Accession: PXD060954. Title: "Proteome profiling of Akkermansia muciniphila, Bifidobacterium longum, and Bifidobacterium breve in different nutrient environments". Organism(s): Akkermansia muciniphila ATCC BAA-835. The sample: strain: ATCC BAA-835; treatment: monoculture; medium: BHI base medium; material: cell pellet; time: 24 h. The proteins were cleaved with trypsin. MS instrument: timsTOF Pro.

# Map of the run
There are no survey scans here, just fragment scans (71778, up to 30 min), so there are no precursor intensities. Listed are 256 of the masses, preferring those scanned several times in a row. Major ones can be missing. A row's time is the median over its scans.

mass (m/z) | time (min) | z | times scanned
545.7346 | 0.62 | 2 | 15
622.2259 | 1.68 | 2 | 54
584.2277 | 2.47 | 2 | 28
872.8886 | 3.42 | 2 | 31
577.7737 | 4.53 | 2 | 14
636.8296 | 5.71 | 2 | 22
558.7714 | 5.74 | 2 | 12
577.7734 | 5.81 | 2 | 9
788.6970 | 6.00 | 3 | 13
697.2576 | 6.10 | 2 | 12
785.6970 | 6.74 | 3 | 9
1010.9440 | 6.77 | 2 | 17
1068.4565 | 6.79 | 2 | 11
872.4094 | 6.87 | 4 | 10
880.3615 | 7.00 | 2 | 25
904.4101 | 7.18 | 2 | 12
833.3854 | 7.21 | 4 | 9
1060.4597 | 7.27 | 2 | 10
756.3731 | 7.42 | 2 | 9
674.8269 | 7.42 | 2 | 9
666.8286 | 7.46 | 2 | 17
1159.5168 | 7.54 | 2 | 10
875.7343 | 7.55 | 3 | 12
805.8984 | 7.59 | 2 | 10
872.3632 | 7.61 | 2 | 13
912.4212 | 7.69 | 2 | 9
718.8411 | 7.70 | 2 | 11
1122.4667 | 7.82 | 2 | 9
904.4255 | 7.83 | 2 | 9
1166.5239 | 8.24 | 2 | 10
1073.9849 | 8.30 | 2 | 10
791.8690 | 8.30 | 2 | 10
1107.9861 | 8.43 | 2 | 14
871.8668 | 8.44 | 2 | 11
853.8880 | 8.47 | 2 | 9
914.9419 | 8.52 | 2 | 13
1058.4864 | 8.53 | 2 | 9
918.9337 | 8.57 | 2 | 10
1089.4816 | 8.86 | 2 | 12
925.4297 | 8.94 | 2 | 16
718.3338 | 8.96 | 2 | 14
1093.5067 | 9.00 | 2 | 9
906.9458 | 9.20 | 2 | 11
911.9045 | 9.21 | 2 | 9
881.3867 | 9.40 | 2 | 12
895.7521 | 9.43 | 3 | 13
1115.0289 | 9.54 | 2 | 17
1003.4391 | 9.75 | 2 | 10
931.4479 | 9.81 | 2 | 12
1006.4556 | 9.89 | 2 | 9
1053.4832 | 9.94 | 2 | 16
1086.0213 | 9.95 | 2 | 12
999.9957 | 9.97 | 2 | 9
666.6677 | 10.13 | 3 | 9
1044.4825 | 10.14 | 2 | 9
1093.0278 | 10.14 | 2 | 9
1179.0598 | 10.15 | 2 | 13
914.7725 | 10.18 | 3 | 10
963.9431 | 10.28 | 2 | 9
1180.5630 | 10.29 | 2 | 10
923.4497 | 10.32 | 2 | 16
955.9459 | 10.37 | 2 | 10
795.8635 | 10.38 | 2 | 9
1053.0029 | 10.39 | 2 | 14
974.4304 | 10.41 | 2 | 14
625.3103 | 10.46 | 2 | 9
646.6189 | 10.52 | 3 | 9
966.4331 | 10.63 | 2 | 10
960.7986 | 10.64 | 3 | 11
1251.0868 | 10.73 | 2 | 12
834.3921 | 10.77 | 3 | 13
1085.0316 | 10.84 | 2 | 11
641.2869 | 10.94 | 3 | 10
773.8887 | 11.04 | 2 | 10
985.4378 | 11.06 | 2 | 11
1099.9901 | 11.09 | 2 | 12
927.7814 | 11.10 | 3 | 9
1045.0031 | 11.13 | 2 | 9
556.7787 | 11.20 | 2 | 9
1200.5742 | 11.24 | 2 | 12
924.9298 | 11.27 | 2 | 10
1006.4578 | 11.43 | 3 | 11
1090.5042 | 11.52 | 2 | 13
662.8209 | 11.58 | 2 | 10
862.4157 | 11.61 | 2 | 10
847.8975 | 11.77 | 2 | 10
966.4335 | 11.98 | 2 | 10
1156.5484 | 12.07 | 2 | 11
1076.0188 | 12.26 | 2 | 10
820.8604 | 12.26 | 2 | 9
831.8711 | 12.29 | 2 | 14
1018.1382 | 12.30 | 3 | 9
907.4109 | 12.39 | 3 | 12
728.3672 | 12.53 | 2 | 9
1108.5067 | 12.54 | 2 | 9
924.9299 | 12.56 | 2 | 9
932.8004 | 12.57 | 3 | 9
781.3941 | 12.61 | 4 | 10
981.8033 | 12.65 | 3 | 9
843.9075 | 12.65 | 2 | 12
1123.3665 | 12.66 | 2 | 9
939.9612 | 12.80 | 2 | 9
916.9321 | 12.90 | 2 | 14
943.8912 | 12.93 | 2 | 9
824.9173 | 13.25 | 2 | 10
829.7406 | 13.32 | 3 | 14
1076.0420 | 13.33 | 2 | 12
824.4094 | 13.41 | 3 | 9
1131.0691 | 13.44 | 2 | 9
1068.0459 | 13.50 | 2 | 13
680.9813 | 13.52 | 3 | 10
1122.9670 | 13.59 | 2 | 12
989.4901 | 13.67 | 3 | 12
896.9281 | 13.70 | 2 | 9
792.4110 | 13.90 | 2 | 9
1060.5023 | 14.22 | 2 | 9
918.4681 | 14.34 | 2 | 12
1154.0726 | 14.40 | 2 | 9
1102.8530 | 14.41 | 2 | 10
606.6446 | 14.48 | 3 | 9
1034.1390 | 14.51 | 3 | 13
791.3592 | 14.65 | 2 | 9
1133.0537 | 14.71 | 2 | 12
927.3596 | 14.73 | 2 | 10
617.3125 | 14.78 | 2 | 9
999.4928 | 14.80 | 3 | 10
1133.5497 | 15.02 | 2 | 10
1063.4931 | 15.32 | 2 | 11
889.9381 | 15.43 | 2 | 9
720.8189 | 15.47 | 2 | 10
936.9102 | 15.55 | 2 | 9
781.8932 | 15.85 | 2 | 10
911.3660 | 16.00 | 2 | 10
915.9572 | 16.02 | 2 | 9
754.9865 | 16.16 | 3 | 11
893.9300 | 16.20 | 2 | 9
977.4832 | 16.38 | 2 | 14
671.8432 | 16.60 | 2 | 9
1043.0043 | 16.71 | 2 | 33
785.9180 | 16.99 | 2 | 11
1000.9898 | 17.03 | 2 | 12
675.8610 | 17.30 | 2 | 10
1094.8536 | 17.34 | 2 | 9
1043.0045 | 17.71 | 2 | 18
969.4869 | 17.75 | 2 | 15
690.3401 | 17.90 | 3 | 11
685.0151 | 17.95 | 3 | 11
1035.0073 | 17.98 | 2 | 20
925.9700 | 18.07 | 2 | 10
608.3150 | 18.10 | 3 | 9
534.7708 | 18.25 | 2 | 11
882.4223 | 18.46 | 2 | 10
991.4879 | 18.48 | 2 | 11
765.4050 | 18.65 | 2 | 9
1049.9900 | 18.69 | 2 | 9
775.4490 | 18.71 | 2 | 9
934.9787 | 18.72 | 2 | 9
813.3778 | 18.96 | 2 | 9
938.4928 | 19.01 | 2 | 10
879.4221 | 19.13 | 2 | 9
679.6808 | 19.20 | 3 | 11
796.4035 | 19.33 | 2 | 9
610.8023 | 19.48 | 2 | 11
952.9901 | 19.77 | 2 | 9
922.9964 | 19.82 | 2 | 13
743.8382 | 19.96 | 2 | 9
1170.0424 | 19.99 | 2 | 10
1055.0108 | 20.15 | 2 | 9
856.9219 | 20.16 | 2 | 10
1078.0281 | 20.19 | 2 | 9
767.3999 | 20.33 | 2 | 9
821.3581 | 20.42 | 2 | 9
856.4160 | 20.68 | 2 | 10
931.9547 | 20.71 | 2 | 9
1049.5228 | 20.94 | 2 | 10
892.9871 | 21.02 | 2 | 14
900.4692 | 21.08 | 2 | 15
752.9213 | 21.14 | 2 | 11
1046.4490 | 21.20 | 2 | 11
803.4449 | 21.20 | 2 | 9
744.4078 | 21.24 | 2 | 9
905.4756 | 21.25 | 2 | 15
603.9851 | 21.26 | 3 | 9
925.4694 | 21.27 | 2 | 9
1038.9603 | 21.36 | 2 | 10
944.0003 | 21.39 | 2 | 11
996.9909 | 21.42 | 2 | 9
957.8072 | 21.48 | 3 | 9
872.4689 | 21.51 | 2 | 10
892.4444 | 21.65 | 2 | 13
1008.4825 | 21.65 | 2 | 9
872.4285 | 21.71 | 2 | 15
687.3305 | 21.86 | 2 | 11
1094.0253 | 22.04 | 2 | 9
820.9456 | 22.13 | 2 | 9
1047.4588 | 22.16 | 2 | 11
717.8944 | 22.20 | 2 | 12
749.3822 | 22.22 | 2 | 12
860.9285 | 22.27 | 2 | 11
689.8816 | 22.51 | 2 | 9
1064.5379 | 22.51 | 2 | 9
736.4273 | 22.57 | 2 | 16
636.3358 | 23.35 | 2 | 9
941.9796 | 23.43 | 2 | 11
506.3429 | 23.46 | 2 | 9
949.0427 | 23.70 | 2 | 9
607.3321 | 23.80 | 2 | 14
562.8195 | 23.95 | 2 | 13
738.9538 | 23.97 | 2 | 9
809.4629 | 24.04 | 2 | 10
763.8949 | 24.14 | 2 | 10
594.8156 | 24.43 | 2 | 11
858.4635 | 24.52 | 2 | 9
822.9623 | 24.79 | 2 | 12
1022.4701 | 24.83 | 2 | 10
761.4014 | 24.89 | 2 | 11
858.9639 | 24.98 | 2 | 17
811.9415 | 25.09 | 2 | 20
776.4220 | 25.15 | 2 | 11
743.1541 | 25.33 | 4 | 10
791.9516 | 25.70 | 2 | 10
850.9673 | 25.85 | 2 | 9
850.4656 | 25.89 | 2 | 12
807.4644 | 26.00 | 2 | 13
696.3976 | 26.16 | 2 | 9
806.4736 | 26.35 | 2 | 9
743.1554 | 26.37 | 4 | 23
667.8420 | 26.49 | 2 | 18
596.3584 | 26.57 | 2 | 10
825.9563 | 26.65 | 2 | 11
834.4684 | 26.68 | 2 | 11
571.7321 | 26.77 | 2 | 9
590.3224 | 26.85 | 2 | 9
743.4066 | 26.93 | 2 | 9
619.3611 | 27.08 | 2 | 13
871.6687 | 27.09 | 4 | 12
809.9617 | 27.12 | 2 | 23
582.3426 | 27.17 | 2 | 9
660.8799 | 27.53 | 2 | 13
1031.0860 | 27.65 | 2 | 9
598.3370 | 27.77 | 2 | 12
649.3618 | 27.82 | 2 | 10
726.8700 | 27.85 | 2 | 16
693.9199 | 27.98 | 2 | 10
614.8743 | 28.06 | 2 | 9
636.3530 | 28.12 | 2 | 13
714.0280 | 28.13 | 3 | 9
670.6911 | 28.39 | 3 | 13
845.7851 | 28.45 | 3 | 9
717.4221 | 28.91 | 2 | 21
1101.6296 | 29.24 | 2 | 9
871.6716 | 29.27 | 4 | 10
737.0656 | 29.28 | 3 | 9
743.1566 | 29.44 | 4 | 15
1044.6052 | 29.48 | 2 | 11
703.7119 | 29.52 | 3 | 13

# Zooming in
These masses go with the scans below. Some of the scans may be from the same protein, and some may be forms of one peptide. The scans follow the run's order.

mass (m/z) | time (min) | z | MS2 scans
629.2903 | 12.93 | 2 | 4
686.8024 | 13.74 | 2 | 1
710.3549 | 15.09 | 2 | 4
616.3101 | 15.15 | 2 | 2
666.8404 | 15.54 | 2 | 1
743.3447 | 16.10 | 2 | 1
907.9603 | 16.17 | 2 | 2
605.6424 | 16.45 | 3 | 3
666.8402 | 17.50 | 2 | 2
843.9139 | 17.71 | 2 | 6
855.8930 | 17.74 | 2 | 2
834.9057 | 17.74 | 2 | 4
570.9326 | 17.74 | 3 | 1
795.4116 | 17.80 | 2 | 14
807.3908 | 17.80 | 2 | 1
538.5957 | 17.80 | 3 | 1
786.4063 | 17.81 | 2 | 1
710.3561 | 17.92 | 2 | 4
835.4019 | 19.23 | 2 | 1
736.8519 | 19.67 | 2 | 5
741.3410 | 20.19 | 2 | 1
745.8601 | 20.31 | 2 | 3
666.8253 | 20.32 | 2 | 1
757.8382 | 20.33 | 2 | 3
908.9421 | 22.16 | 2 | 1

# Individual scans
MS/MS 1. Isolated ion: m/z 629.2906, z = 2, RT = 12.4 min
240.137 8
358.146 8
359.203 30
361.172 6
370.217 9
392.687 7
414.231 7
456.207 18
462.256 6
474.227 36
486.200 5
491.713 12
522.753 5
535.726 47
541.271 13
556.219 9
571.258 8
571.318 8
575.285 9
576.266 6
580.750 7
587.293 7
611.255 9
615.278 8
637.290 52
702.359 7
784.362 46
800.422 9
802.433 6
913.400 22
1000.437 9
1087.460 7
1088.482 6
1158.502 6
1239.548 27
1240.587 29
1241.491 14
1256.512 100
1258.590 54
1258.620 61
Fragment annotation: 359.203 (y3) | 637.290 (y5) | 392.687 (y6^2+) | 913.400 (y7) | 1000.437 (y8) | 1087.460 (y9) | 1158.502 (y10) | 474.227 (b5) | 784.362 (b7) | 491.713 (y8-18^2+) | 535.726 (y9-17^2+) | 240.137 (b3-18) | 456.207 (b5-18)
Putative peptide: VASSEFYDPSR (0.99)

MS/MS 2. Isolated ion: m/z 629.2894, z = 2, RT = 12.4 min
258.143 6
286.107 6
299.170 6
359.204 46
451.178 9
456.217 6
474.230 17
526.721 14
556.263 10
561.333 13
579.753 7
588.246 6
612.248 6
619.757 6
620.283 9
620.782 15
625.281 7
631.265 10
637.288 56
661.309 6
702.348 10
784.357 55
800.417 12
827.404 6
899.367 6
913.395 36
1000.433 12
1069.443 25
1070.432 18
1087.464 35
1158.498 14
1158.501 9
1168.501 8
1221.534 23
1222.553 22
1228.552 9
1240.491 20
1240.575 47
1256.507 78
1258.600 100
Same precursor as scan 1 and at about the same time. Shared peaks include scan 1's b7, y3, y5, y7, y8, y9 and y10.
Fragment annotation: 359.204 (y3) | 474.230 (y4) | 637.288 (y5) | 913.395 (y7) | 1000.433 (y8) | 1087.464 (y9) | 1158.501 (y10) | 579.753 (y10^2+) | 258.143 (b3) | 784.357 (b7) | 899.367 (b8) | 456.217 (y4-18) | 1069.443 (y9-18) | 1070.432 (y9-17) | 620.283 (p-18^2+) | 620.782 (p-17^2+) | 451.178 (internal SSEF)
Putative peptide: VASSEFYDPSR (0.99)

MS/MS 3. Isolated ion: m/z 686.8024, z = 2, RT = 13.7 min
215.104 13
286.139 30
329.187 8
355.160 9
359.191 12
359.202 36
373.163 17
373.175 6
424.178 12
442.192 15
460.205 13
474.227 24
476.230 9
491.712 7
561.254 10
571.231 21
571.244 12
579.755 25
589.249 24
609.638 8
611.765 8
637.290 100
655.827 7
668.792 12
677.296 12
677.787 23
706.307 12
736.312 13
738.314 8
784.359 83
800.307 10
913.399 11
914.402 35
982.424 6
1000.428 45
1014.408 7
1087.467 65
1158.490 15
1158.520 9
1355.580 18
Relative to scan 1, the neutral mass is about 115.02 Da heavier. Shared peaks include scan 1's y3, y5, y7, y8, y9 and y10. Shifted by that mass: scan 1's b5 to 589.249 (b6 here).
Fragment annotation: 359.202 (y3) | 474.227 (y4) | 637.290 (y5) | 784.359 (y6) | 913.399 (y7) | 1000.428 (y8) | 1087.467 (y9) | 1158.520 (y10) | 579.755 (y10^2+) | 215.104 (b2) | 286.139 (b3) | 373.175 (b4) | 460.205 (b5) | 589.249 (b6) | 736.312 (b7) | 1014.408 (b9) | 982.424 (y8-18) | 491.712 (y8-18^2+) | 571.244 (y10-17^2+) | 355.160 (b4-18) | 442.192 (b5-18) | 571.231 (b6-18) | 561.254 (a6) | 677.787 (p-18^2+)
Putative peptide: DVASSEFYDPSR (0.99)

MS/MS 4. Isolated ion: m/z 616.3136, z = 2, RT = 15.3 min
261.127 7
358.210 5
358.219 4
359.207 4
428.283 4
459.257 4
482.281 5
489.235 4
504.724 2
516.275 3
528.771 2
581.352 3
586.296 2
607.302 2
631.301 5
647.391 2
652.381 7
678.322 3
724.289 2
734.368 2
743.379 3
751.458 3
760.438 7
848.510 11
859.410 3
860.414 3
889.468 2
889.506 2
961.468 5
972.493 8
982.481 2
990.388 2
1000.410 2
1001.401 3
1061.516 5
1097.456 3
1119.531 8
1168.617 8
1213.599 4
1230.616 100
Fragment annotation: 428.283 (y4) | 760.438 (y8) | 889.468 (y9) | 1061.516 (y11) | 607.302 (p-18^2+)
Putative peptide: AVGDEGGFAPALK (0.65)

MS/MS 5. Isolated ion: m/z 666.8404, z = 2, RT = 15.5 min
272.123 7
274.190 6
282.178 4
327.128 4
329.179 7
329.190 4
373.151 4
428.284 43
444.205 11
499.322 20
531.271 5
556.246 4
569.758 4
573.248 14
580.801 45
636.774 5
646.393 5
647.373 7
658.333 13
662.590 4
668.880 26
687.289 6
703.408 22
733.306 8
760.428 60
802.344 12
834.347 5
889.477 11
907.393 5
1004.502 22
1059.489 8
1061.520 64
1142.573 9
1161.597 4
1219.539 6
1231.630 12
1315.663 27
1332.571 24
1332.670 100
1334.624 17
Fragment annotation: 428.284 (y4) | 499.322 (y5) | 646.393 (y6) | 703.408 (y7) | 760.428 (y8) | 889.477 (y9) | 1004.502 (y10) | 1061.520 (y11) | 531.271 (y11^2+) | 580.801 (y12^2+) | 1231.630 (y13) | 329.179 (b4) | 444.205 (b5) | 573.248 (b6) | 687.289 (b8) | 834.347 (b9) | 1142.573 (y12-18) | 658.333 (p-17^2+) | 1332.670 (p) | 272.123 (internal VGD) | 282.178 (internal PAL)
Putative peptide: TAVGDEGGFAPALK (0.99)

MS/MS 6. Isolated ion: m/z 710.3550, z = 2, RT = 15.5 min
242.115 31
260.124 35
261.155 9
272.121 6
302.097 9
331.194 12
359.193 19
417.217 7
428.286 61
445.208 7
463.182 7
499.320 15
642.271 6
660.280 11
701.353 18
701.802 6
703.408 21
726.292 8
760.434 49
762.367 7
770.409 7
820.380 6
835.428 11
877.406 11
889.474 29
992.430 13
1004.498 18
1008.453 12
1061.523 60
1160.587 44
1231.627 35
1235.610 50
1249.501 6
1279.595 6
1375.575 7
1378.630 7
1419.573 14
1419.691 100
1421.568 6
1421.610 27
Relative to scan 5, the neutral mass is about 87.03 Da heavier. The peaks in common include scan 5's y4, y5, y7, y8, y9, y10, y11 and y13. Shifted by that mass: scan 5's b6 to 660.280 (b7 here).
Fragment annotation: 428.286 (y4) | 499.320 (y5) | 703.408 (y7) | 760.434 (y8) | 889.474 (y9) | 1004.498 (y10) | 1061.523 (y11) | 1160.587 (y12) | 1231.627 (y13) | 260.124 (b3) | 359.193 (b4) | 660.280 (b7) | 992.430 (b11) | 242.115 (b3-18) | 642.271 (b7-18) | 331.194 (a4) | 701.353 (p-18^2+) | 272.121 (internal VGD) | 302.097 (internal GDE)
Putative peptide: STAVGDEGGFAPALK (0.99)

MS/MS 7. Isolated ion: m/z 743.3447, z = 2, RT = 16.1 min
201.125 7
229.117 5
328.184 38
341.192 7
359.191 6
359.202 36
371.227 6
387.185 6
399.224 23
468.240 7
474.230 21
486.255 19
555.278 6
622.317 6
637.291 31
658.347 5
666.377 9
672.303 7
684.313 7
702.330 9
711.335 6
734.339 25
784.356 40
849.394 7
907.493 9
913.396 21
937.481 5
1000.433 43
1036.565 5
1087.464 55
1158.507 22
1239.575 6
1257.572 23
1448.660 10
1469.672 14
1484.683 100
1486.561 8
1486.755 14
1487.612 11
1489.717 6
Against scan 3, the neutral mass is about 113.08 Da heavier. Recurring here: scan 3's y3, y4, y5, y6, y7, y8, y9 and y10. Moved by the same mass: that scan's b2 to 328.184 (b3 here), b3 to 399.224 (b4 here), b4 to 486.255 (b5 here), b6 to 702.330 (b7 here), b7 to 849.394 (b8 here).
Fragment annotation: 359.202 (y3) | 474.230 (y4) | 637.291 (y5) | 784.356 (y6) | 913.396 (y7) | 1000.433 (y8) | 1087.464 (y9) | 1158.507 (y10) | 1257.572 (y11) | 229.117 (b2) | 328.184 (b3) | 399.224 (b4) | 486.255 (b5) | 702.330 (b7) | 849.394 (b8) | 341.192 (y3-18) | 1239.575 (y11-18) | 468.240 (b5-18) | 555.278 (b6-18) | 684.313 (b7-18) | 201.125 (a2) | 371.227 (a4) | 734.339 (p-18^2+)
Putative peptide: LDVASSEFYDPSR (0.99)

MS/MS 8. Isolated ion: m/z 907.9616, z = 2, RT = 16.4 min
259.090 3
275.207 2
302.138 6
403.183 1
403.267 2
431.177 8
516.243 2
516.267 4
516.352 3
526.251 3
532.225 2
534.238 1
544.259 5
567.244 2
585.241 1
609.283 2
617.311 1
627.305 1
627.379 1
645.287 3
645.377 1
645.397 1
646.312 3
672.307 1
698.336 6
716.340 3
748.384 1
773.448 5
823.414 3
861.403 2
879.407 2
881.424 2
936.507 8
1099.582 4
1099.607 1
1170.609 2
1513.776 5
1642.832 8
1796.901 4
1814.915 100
Fragment annotation: 275.207 (y2) | 403.267 (y3) | 516.352 (y4) | 645.397 (y5) | 773.448 (y6) | 936.507 (y7) | 1099.582 (y8) | 1170.609 (y9) | 1513.776 (y12) | 1642.832 (y13) | 302.138 (b3) | 431.177 (b4) | 544.259 (b5) | 716.340 (b7) | 879.407 (b8) | 627.379 (y5-18) | 748.384 (y12-18^2+) | 526.251 (b5-18) | 627.305 (b6-18) | 698.336 (b7-18) | 861.403 (b8-18) | 403.183 (a4) | 516.267 (a5) | 1814.915 (p)
Putative peptide: TAEELTAYYQELQKK (0.99)

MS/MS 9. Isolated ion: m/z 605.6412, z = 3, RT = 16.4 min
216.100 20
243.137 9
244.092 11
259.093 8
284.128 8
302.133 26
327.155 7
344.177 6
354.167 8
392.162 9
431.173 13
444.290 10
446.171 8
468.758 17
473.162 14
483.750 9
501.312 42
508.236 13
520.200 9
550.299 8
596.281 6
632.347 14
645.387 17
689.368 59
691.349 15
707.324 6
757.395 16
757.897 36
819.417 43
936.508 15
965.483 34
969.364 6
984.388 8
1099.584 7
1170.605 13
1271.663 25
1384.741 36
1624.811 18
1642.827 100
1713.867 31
The same neutral mass as scan 8, at another charge and at about the same time. The peaks in common include scan 8's b3, b4, y5, y7, y8, y9 and y13.
Fragment annotation: 645.387 (y5) | 936.508 (y7) | 468.758 (y7^2+) | 1099.584 (y8) | 550.299 (y8^2+) | 1170.605 (y9) | 1271.663 (y10) | 1384.741 (y11) | 757.395 (y12^2+) | 1642.827 (y13) | 1713.867 (y14) | 302.133 (b3) | 431.173 (b4) | 1624.811 (y13-18) | 284.128 (b3-18) | 259.093 (internal EE)
Putative peptide: TAEELTAYYQELQKK (0.99)
Probable second peptide in the scan: NEFEGMGGVIR, 2+, precursor 604.79. Ions: 244.092 (b2) | 444.290 (y4) | 501.312 (y5) | 520.200 (b4) | 632.347 (y6) | 965.483 (y9)

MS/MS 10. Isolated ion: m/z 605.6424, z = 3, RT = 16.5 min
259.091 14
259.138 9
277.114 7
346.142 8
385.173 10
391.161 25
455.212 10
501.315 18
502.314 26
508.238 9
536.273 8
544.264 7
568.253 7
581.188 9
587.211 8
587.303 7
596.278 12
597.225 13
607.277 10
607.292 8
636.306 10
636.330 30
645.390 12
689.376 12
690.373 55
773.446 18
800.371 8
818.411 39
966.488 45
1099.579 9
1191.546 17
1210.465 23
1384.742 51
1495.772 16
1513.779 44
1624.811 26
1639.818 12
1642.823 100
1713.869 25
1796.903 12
The same neutral mass as scan 8, in a different charge state and at about the same time. Recurring here: that scan's b5, y5, y6, y8, y12 and y13.
Fragment annotation: 645.390 (y5) | 773.446 (y6) | 1099.579 (y8) | 636.330 (y10^2+) | 1384.742 (y11) | 1513.779 (y12) | 1642.823 (y13) | 1713.869 (y14) | 544.264 (b5) | 1495.772 (y12-18) | 1624.811 (y13-18) | 259.091 (internal EE)
Putative peptide: TAEELTAYYQELQKK (0.99)
Probable second peptide in the scan: NEFEGMGGVIR, 2+, precursor 604.79. Ions: 391.161 (b3) | 501.315 (y5) | 689.376 (y7) | 818.411 (y8)

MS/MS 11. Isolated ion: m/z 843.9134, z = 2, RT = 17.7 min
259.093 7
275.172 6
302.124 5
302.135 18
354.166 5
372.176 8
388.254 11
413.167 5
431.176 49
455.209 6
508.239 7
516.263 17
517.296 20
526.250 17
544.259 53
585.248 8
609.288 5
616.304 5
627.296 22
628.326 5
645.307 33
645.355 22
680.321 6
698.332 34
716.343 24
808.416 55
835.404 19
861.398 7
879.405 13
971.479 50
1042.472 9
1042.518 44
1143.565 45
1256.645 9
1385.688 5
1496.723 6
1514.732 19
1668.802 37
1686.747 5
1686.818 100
Compared with scan 9, this peptide measures about 128.09 Da lighter. The peaks in common include scan 9's b3 and b4. Moved by the same mass: that scan's y5 to 517.296 (y4 here), y7 to 808.416 (y6 here), y8 to 971.479 (y7 here), y9 to 1042.518 (y8 here), y10 to 1143.565 (y9 here).
Fragment annotation: 275.172 (y2) | 388.254 (y3) | 517.296 (y4) | 645.355 (y5) | 808.416 (y6) | 971.479 (y7) | 1042.518 (y8) | 1143.565 (y9) | 1256.645 (y10) | 1385.688 (y11) | 1514.732 (y12) | 302.135 (b3) | 431.176 (b4) | 544.259 (b5) | 645.307 (b6) | 716.343 (b7) | 879.405 (b8) | 1042.472 (b9) | 628.326 (y5-17) | 1496.723 (y12-18) | 413.167 (b4-18) | 526.250 (b5-18) | 627.296 (b6-18) | 698.332 (b7-18) | 861.398 (b8-18) | 516.263 (a5) | 835.404 (p-17^2+) | 1686.818 (p) | 259.093 (internal EE) | 354.166 (internal EEL-18) | 372.176 (internal EEL)
Putative peptide: TAEELTAYYQELQK (0.99)

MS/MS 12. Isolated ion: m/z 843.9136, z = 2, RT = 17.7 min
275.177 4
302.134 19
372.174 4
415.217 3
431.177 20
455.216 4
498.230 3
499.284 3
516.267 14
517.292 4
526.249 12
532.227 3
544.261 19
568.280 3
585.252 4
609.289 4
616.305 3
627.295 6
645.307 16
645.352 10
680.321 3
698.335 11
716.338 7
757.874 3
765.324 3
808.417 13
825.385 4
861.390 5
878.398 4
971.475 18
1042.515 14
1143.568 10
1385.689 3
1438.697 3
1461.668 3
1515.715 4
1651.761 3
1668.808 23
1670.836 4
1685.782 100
Same precursor as scan 11 and at about the same time. Recurring here: scan 11's b7, y4, y5, y6, y7, y8, y9 and y11.
Fragment annotation: 517.292 (y4) | 645.352 (y5) | 808.417 (y6) | 971.475 (y7) | 1042.515 (y8) | 1143.568 (y9) | 1385.689 (y11) | 757.874 (y12^2+) | 302.134 (b3) | 431.177 (b4) | 544.261 (b5) | 645.307 (b6) | 716.338 (b7) | 499.284 (y4-18) | 526.249 (b5-18) | 627.295 (b6-18) | 698.335 (b7-18) | 861.390 (b8-18) | 516.267 (a5) | 372.174 (internal EEL) | 415.217 (internal ELTA)
Putative peptide: TAEELTAYYQELQK (0.99)

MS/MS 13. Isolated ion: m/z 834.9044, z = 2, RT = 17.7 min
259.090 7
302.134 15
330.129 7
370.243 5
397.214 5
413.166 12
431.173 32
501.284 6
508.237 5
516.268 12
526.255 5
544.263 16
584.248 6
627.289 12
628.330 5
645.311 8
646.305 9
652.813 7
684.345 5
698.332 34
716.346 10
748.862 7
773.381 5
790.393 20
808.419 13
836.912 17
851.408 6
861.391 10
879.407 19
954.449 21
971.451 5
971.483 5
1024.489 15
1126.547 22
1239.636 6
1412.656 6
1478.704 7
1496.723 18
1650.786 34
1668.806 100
Fragment annotation: nothing assigned
Putative peptide: no reliable match

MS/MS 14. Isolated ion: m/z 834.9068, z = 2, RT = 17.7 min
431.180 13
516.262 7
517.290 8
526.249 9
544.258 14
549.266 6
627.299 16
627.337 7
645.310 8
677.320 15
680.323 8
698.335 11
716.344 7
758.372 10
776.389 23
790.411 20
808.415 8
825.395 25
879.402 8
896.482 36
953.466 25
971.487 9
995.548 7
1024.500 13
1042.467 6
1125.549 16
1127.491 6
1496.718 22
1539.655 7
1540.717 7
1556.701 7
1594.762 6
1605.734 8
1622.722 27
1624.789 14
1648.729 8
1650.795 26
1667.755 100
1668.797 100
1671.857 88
Against scan 11, this peptide measures about 18.01 Da lighter. The peaks in common include scan 11's b4, b5, b6, b7, b8 and b9. Shifted by that mass: scan 11's y5 to 627.337, y6 to 790.411, y7 to 953.466, y8 to 1024.500, y9 to 1125.549.
Fragment annotation: 627.337 (y5) | 790.411 (y6) | 953.466 (y7) | 1024.500 (y8) | 1125.549 (y9) | 1496.718 (y12) | 431.180 (b4) | 544.258 (b5) | 645.310 (b6) | 716.344 (b7) | 879.402 (b8) | 1042.467 (b9) | 526.249 (b5-18) | 627.299 (b6-18) | 698.335 (b7-18) | 516.262 (a5) | 1668.797 (p)
Putative peptide: TAEELTAYYQE[Dehydrated]LQK (0.75)

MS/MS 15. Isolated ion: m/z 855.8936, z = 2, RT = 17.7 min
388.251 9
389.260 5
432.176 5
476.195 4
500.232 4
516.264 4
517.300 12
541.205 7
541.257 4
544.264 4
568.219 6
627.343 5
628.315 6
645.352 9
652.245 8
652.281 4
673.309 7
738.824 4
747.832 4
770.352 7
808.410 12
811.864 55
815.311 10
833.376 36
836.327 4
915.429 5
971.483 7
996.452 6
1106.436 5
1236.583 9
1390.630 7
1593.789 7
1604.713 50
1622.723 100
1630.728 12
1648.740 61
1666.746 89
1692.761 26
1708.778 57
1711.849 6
Fragment annotation: 388.251 (y3) | 517.300 (y4) | 645.352 (y5) | 808.410 (y6) | 971.483 (y7) | 568.219 (b5) | 627.343 (y5-18)
Putative peptide: TAEELTAYYQELQK and an aluminium ion in place of three protons (+23.958 Da), position not fixed by the fragments (0.40)

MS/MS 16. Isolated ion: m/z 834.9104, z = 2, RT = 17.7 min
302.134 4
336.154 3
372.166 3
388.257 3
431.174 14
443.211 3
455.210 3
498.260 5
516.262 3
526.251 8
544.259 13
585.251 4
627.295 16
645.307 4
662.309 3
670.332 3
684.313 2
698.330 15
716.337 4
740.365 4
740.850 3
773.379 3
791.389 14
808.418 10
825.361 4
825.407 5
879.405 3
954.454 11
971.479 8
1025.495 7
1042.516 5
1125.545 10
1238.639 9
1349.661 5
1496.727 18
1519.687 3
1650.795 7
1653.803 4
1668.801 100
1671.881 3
Relative to scan 11, this peptide measures about 18.01 Da lighter. Recurring here: scan 11's b3, b4, b5, y3, y6, y7 and y8. Moved by the same mass: scan 11's b6 to 627.295, b7 to 698.330, y9 to 1125.545, y10 to 1238.639, y12 to 1496.727.
Fragment annotation: 388.257 (y3) | 808.418 (y6) | 971.479 (y7) | 1042.516 (y8) | 1125.545 (y9) | 1238.639 (y10) | 1496.727 (y12) | 302.134 (b3) | 431.174 (b4) | 544.259 (b5) | 627.295 (b6) | 698.330 (b7) | 791.389 (y6-17) | 954.454 (y7-17) | 1025.495 (y8-17) | 1349.661 (y11-18) | 526.251 (b5-18) | 516.262 (a5) | 1668.801 (p) | 443.211 (internal AEEL) | 455.210 (internal EELT[Dehydrated])
Putative peptide: TAEELT[Dehydrated]AYYQELQK (0.90)

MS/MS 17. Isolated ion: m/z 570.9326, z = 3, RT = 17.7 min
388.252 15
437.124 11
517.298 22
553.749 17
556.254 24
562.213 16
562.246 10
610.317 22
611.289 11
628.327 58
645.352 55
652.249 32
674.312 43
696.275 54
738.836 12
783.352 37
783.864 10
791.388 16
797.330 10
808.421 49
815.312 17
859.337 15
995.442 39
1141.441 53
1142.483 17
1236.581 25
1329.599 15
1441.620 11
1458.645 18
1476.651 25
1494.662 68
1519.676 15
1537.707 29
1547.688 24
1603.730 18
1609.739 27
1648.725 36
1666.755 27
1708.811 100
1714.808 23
Fragment annotation: 388.252 (y3) | 517.298 (y4) | 645.352 (y5) | 808.421 (y6) | 1609.739 (y13) | 628.327 (y5-17) | 791.388 (y6-17) | 437.124 (b4-18)
Putative peptide: TAEELTAYYQELQK, carrying an aluminium ion in place of three protons (+23.958 Da) at an undetermined site (0.40)

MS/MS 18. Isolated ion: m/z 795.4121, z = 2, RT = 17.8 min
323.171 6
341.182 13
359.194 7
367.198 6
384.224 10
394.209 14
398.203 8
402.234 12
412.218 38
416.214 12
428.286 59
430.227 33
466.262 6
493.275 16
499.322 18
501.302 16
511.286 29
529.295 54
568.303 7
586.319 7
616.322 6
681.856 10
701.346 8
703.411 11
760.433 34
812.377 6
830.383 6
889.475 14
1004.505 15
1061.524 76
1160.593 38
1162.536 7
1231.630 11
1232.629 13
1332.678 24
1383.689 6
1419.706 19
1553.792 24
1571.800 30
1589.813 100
Compared with scan 6, the neutral mass is about 170.11 Da heavier. Shared peaks include that scan's y5, y7, y8, y9, y10, y11, y12 and y13. Moved by the same mass: scan 6's b3 to 430.227 (b5 here), b4 to 529.295 (b6 here), b7 to 830.383 (b9 here), b11 to 1162.536 (b13 here).
Fragment annotation: 428.286 (y4) | 499.322 (y5) | 703.411 (y7) | 760.433 (y8) | 889.475 (y9) | 1004.505 (y10) | 1061.524 (y11) | 1160.593 (y12) | 1231.630 (y13) | 616.322 (y13^2+) | 1332.678 (y14) | 1419.706 (y15) | 359.194 (b4) | 430.227 (b5) | 529.295 (b6) | 586.319 (b7) | 701.346 (b8) | 830.383 (b9) | 1162.536 (b13) | 341.182 (b4-18) | 412.218 (b5-18) | 511.286 (b6-18) | 568.303 (b7-18) | 812.377 (b9-18) | 402.234 (a5) | 501.302 (a6) | 1589.813 (p) | 1232.629 (y13 M+1)
Putative peptide: GLSTAVGDEGGFAPALK (0.99)

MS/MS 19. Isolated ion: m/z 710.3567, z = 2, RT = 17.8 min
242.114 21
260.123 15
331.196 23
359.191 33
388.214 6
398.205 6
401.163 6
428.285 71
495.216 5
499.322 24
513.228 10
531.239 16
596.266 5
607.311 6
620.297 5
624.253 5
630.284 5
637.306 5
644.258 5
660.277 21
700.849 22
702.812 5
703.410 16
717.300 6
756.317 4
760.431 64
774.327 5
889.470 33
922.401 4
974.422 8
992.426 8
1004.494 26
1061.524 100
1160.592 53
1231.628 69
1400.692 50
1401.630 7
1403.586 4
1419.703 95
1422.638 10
Same precursor as scan 6, but 2 min later. The peaks in common include scan 6's y5, y7, y8, y9, y10, y11, y12 and y13.
Fragment annotation: 428.285 (y4) | 499.322 (y5) | 703.410 (y7) | 760.431 (y8) | 889.470 (y9) | 1004.494 (y10) | 1061.524 (y11) | 1160.592 (y12) | 1231.628 (y13) | 260.123 (b3) | 359.191 (b4) | 531.239 (b6) | 660.277 (b7) | 717.300 (b8) | 774.327 (b9) | 992.426 (b11) | 607.311 (y13-18^2+) | 242.114 (b3-18) | 398.205 (b5-18) | 513.228 (b6-18) | 756.317 (b9-18) | 974.422 (b11-18) | 331.196 (a4) | 1419.703 (p) | 401.163 (internal VGDE)
Putative peptide: STAVGDEGGFAPALK (0.99)

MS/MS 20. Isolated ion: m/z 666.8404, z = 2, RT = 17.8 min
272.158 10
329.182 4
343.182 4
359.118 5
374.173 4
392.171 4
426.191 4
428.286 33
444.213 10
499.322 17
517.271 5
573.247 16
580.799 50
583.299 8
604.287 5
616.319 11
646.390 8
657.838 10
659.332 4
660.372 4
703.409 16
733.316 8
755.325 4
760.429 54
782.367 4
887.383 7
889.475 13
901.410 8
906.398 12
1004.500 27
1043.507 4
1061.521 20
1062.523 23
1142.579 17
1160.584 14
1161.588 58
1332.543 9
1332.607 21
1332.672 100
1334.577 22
Same precursor as scan 5, but 2 min later. Recurring here: scan 5's y5, y6, y7, y8, y9, y10, y11 and y12^2+.
Fragment annotation: 428.286 (y4) | 499.322 (y5) | 646.390 (y6) | 703.409 (y7) | 760.429 (y8) | 889.475 (y9) | 1004.500 (y10) | 1061.521 (y11) | 1160.584 (y12) | 580.799 (y12^2+) | 616.319 (y13^2+) | 272.158 (b3) | 329.182 (b4) | 444.213 (b5) | 573.247 (b6) | 1043.507 (y11-18) | 1142.579 (y12-18) | 426.191 (b5-18) | 887.383 (b10-18) | 657.838 (p-18^2+) | 1332.672 (p) | 359.118 (internal GDEG) | 1062.523 (y11 M+1)
Putative peptide: TAVGDEGGFAPALK (0.99)

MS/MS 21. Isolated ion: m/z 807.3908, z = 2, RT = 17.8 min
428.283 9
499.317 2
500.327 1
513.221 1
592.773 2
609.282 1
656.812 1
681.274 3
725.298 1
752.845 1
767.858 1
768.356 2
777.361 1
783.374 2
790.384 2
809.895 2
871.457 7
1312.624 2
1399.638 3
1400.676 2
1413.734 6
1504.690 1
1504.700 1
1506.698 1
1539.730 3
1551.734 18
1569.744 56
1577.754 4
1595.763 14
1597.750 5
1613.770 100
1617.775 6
Fragment annotation: 428.283 (y4) | 499.317 (y5) | 592.773 (y12^2+) | 725.298 (b8) | 871.457 (y9-18) | 1539.730 (y16-17) | 1613.770 (p)
Putative peptide: GLSTAVGDEGGFAPALK and an aluminium ion in place of three protons (+23.958 Da), position not fixed by the fragments (0.40)

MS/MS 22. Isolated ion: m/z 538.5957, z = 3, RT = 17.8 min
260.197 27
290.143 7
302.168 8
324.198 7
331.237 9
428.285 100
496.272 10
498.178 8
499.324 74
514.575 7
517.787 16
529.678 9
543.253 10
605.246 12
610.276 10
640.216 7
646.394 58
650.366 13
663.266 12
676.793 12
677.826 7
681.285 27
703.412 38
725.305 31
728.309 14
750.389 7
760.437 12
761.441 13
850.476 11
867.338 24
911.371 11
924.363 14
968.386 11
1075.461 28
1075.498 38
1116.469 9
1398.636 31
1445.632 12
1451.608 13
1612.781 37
Compared with scan 18, the neutral mass is about 23.96 Da heavier. Shared peaks include that scan's y4, y5, y7 and y8. Moved by the same mass: scan 18's b8 to 725.305.
Fragment annotation: 260.197 (y2) | 331.237 (y3) | 428.285 (y4) | 499.324 (y5) | 646.394 (y6) | 703.412 (y7) | 760.437 (y8) | 543.253 (y11^2+) | 725.305 (b8) | 911.371 (b10) | 968.386 (b11)
Putative peptide: GLSTAVGDEGGFAPALK plus an aluminium ion in place of three protons (+23.958 Da), site not determined (0.90)

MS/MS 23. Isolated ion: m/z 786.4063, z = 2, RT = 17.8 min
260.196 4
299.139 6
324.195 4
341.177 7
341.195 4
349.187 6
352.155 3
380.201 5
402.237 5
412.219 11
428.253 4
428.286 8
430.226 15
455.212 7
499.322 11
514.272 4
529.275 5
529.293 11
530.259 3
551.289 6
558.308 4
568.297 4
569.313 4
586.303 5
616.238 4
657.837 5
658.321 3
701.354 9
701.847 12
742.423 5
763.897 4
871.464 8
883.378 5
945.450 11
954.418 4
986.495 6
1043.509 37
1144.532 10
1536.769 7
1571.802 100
Fragment annotation: 260.196 (y2) | 428.286 (y4) | 499.322 (y5) | 871.464 (y9) | 986.495 (y10) | 1043.509 (y11) | 657.837 (y14^2+) | 430.226 (b5) | 529.293 (b6) | 701.354 (b8) | 1144.532 (b13) | 341.177 (b4-18) | 412.219 (b5-18) | 402.237 (a5) | 1571.802 (p)
Putative peptide: GLSTAVGDE[Dehydrated]GGFAPALK (0.35) / GLSTAVGD[Dehydrated]EGGFAPALK (0.30)
The peaks do not settle the modification site.

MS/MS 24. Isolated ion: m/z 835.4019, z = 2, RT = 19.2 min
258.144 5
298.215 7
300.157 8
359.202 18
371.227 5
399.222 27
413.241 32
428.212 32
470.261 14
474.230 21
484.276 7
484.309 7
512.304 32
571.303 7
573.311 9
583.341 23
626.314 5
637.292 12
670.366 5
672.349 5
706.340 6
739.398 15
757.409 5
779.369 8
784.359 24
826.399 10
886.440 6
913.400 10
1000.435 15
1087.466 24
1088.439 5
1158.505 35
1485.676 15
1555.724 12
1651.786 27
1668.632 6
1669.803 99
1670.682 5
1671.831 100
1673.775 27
Compared with scan 7, this peptide measures about 184.11 Da heavier. The peaks in common include that scan's y3, y4, y5, y6, y7, y8, y9 and y10. Shifted by that mass: scan 7's b2 to 413.241 (b4 here), b3 to 512.304 (b5 here), b4 to 583.341 (b6 here), b5 to 670.366 (b7 here), b7 to 886.440 (b9 here).
Fragment annotation: 359.202 (y3) | 474.230 (y4) | 637.292 (y5) | 784.359 (y6) | 913.400 (y7) | 1000.435 (y8) | 1087.466 (y9) | 1158.505 (y10) | 1485.676 (y13) | 298.215 (b3) | 413.241 (b4) | 512.304 (b5) | 583.341 (b6) | 670.366 (b7) | 757.409 (b8) | 886.440 (b9) | 739.398 (b8-18) | 484.309 (a5) | 826.399 (p-18^2+) | 1669.803 (p) | 258.144 (internal VAS) | 399.222 (internal ALDV)
Putative peptide: IALDVASSEFYDPSR (0.99)

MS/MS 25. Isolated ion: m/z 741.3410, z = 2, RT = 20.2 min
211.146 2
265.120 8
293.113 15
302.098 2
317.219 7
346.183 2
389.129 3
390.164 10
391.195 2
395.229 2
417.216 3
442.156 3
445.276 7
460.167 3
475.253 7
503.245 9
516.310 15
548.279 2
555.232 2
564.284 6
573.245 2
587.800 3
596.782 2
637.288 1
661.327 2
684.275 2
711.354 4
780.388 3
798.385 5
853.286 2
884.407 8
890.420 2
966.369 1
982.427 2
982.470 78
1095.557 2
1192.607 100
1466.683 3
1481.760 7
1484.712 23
Fragment annotation: 317.219 (y3) | 445.276 (y4) | 516.310 (y5) | 780.388 (y7) | 389.129 (b4) | 460.167 (b5) | 573.245 (b6) | 853.286 (b8) | 966.369 (b9) | 503.245 (y9-17^2+) | 442.156 (b5-18) | 555.232 (b6-18) | 684.275 (b7-18)
Putative peptide: SADDALEC[Trioxidation]IAQAVK (0.90)

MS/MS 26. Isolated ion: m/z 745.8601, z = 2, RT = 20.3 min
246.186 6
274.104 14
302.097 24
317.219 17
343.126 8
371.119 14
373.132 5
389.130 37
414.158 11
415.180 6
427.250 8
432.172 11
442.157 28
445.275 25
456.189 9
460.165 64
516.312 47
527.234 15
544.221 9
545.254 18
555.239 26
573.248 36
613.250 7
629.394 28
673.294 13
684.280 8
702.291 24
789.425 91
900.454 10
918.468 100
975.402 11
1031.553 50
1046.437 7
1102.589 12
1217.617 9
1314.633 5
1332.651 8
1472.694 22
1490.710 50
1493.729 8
Compared with scan 25, the neutral mass is about 9.04 Da heavier. Recurring here: scan 25's b4, b5, b6, y3, y4 and y5. Moved by the same mass: that scan's b9 to 975.402, y7 to 789.425.
Fragment annotation: 317.219 (y3) | 445.275 (y4) | 516.312 (y5) | 629.394 (y6) | 789.425 (y7) | 918.468 (y8) | 1031.553 (y9) | 1102.589 (y10) | 1217.617 (y11) | 1332.651 (y12) | 274.104 (b3) | 389.130 (b4) | 460.165 (b5) | 573.248 (b6) | 702.291 (b7) | 975.402 (b9) | 1046.437 (b10) | 900.454 (y8-18) | 1314.633 (y12-18) | 371.119 (b4-18) | 442.157 (b5-18) | 555.239 (b6-18) | 684.280 (b7-18) | 432.172 (a5) | 545.254 (a6) | 1490.710 (p) | 302.097 (internal ADD) | 373.132 (internal ADDA) | 415.180 (internal DDAL)
Putative peptide: SADDALEC[Carbamidomethyl]IAQAVK (0.99)

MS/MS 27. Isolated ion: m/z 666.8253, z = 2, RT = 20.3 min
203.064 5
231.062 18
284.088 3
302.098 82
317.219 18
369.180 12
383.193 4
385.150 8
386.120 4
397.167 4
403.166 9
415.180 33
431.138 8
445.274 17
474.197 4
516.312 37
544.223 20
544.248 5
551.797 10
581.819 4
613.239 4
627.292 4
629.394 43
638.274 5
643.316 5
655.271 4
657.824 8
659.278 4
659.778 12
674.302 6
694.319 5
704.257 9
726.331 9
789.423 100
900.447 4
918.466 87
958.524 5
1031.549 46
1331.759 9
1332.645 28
Against scan 26, this peptide measures about 158.07 Da lighter. Shared peaks include that scan's y3, y4, y5, y6, y7, y8 and y9. Moved by the same mass: that scan's b4 to 231.062 (b2 here), b5 to 302.098 (b3 here), b6 to 415.180 (b4 here), b7 to 544.223 (b5 here).
Fragment annotation: 317.219 (y3) | 445.274 (y4) | 516.312 (y5) | 629.394 (y6) | 789.423 (y7) | 918.466 (y8) | 1031.549 (y9) | 551.797 (y10^2+) | 231.062 (b2) | 302.098 (b3) | 415.180 (b4) | 544.223 (b5) | 704.257 (b6) | 900.447 (y8-18) | 284.088 (b3-18) | 397.167 (b4-18) | 203.064 (a2) | 657.824 (p-18^2+) | 1332.645 (p) | 474.197 (internal ALEC[Carbamidomethyl])
Putative peptide: DDALEC[Carbamidomethyl]IAQAVK (0.99)

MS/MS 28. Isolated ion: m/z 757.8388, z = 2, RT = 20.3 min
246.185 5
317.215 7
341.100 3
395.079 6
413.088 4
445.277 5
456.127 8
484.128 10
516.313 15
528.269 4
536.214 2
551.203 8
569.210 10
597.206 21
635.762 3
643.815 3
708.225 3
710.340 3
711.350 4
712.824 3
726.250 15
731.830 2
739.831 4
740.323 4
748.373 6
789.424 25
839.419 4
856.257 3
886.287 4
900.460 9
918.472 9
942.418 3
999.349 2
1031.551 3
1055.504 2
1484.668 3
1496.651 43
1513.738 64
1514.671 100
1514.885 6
Compared with scan 26, this peptide measures about 23.96 Da heavier. Shared peaks include that scan's y3, y4, y5, y7, y8 and y9. Shifted by that mass: that scan's b4 to 413.088, b5 to 484.128, b6 to 597.206, b7 to 726.250, b9 to 999.349.
Fragment annotation: 246.185 (y2) | 317.215 (y3) | 445.277 (y4) | 516.313 (y5) | 789.424 (y7) | 918.472 (y8) | 1031.551 (y9) | 413.088 (b4) | 484.128 (b5) | 597.206 (b6) | 726.250 (b7) | 886.287 (b8) | 999.349 (b9) | 900.460 (y8-18) | 395.079 (b4-18) | 456.127 (a5) | 569.210 (a6) | 1514.671 (p)
Putative peptide: SADDALEC[Carbamidomethyl]IAQAVK, carrying an aluminium ion in place of three protons (+23.958 Da) at an undetermined site (0.90)

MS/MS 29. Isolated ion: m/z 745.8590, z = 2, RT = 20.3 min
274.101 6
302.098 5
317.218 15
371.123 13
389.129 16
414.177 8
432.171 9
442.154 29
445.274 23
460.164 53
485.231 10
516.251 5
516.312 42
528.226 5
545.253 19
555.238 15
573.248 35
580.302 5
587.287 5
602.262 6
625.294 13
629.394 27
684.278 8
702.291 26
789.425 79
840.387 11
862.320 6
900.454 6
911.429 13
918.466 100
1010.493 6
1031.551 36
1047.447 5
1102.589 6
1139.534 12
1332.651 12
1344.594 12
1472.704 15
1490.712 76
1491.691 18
Same precursor as scan 26 and at about the same time. Shared peaks include that scan's y4, y5, y6, y7, y8, y9, y10 and y12.
Fragment annotation: 317.218 (y3) | 445.274 (y4) | 516.312 (y5) | 629.394 (y6) | 789.425 (y7) | 918.466 (y8) | 1031.551 (y9) | 1102.589 (y10) | 1332.651 (y12) | 274.101 (b3) | 389.129 (b4) | 460.164 (b5) | 573.248 (b6) | 702.291 (b7) | 862.320 (b8) | 1344.594 (b13) | 900.454 (y8-18) | 442.154 (b5-18) | 555.238 (b6-18) | 684.278 (b7-18) | 432.171 (a5) | 545.253 (a6) | 1490.712 (p) | 302.098 (internal ADD)
Putative peptide: SADDALEC[Carbamidomethyl]IAQAVK (0.99)

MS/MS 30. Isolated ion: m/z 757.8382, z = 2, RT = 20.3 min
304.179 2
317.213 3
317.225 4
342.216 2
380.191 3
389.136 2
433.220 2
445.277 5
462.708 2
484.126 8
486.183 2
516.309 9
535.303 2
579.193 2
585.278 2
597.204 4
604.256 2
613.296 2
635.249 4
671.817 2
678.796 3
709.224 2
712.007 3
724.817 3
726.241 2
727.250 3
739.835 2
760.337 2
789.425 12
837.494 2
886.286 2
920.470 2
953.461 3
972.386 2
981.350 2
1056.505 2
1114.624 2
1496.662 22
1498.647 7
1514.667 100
The same precursor as scan 28 and at about the same time. The peaks in common include that scan's b5, b6, b7, b8, y3, y4, y5 and y7.
Fragment annotation: 317.213 (y3) | 445.277 (y4) | 516.309 (y5) | 789.425 (y7) | 678.796 (y12^2+) | 484.126 (b5) | 597.204 (b6) | 726.241 (b7) | 886.286 (b8) | 579.193 (b6-18) | 981.350 (b9-18) | 1514.667 (p)
Putative peptide: SADDALEC[Carbamidomethyl]IAQAVK plus an aluminium ion in place of three protons (+23.958 Da), site not determined (0.90)

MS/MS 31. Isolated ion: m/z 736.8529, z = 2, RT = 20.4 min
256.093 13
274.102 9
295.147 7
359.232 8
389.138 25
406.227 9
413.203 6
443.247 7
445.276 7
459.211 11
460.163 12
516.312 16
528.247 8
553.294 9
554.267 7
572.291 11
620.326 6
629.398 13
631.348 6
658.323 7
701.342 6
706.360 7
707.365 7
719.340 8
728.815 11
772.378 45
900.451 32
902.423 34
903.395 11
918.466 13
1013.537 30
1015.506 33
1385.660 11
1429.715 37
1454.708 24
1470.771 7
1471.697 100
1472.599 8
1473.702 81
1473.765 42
Compared with scan 29, the neutral mass is about 18.01 Da lighter. Shared peaks include that scan's b3, b5, y4, y5 and y6. Moved by the same mass: that scan's y8 to 900.451, y9 to 1013.537.
Fragment annotation: 445.276 (y4) | 516.312 (y5) | 629.398 (y6) | 900.451 (y8) | 1013.537 (y9) | 1385.660 (y13) | 274.102 (b3) | 460.163 (b5) | 256.093 (b3-18)
Putative peptide: SADDALE[Dehydrated]C[Carbamidomethyl]IAQAVK (0.60)

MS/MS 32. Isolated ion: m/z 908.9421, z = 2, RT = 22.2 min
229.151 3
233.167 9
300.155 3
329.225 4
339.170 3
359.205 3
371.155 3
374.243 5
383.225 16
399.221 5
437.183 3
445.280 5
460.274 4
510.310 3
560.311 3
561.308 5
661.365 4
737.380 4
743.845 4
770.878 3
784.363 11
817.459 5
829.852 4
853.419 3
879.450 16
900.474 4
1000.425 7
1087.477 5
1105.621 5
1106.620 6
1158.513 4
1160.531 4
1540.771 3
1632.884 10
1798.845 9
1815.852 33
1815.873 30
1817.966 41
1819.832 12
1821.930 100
Relative to scan 24, the neutral mass is about 147.08 Da heavier. Recurring here: scan 24's y3, y6, y8, y9 and y10. Moved by the same mass: that scan's b4 to 560.311 (b5 here), b7 to 817.459 (b8 here).
Fragment annotation: 359.205 (y3) | 784.363 (y6) | 1000.425 (y8) | 1087.477 (y9) | 1158.513 (y10) | 445.280 (b4) | 560.311 (b5) | 817.459 (b8) | 233.167 (a2)
Putative peptide: FIALDVASSEFYDPSR (0.85)

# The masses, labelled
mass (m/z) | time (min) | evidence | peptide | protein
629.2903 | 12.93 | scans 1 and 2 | VASSEFYDPSR | eno
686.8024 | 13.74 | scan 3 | DVASSEFYDPSR | eno
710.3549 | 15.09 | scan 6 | STAVGDEGGFAPALK | eno
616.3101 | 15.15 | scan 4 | AVGDEGGFAPALK (uncertain) | eno, if the peptide is right
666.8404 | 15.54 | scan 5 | TAVGDEGGFAPALK | eno
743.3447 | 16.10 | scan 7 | LDVASSEFYDPSR | eno
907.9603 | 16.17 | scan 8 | TAEELTAYYQELQKK | eno
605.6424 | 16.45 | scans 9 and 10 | TAEELTAYYQELQKK | eno
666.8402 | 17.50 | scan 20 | TAVGDEGGFAPALK | eno
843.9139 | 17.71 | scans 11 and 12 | TAEELTAYYQELQK | eno
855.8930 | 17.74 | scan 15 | TAEELTAYYQELQK, carrying an aluminium ion in place of three protons (+23.958 Da) at an undetermined site (only a guess) | eno, if the peptide is right
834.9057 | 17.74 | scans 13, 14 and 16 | TAEELT[Dehydrated]AYYQELQK | eno
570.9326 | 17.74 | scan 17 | TAEELTAYYQELQK + an aluminium ion in place of three protons (+23.958 Da) (site open) (only a guess) | eno, if the peptide is right
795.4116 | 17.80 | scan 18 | GLSTAVGDEGGFAPALK | eno
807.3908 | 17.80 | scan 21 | GLSTAVGDEGGFAPALK plus an aluminium ion in place of three protons (+23.958 Da), site not determined (only a guess) | eno, if the peptide is right
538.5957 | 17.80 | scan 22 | GLSTAVGDEGGFAPALK with an aluminium ion in place of three protons (+23.958 Da); the site is not settled | eno
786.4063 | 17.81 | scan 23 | GLSTAVGDE[Dehydrated]GGFAPALK (only a guess) | eno, if the peptide is right
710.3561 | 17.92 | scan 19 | STAVGDEGGFAPALK | eno
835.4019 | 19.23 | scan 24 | IALDVASSEFYDPSR | eno
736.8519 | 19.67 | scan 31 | SADDALE[Dehydrated]C[Carbamidomethyl]IAQAVK (uncertain) | eno, if the peptide is right
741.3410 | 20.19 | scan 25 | SADDALEC[Trioxidation]IAQAVK | eno
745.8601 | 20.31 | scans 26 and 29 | SADDALEC[Carbamidomethyl]IAQAVK | eno
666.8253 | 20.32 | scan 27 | DDALEC[Carbamidomethyl]IAQAVK | eno
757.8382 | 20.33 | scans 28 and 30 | SADDALEC[Carbamidomethyl]IAQAVK plus an aluminium ion in place of three protons (+23.958 Da), site not determined | eno
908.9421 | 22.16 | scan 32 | FIALDVASSEFYDPSR | eno

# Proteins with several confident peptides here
- Scans 1, 2, 3, 5, 6, 7, 8, 9, 10, 11, 12, 16, 18, 19, 20, 22, 24, 25, 26, 27, 28, 29, 30 and 32: 12 peptides of Enolase (eno, A0AAX0WI26). These scans cover residues 199-229, 240-255 and 269-283 of its 429 residues. Scans 4, 14, 15, 17, 21, 23 and 31 may belong here too.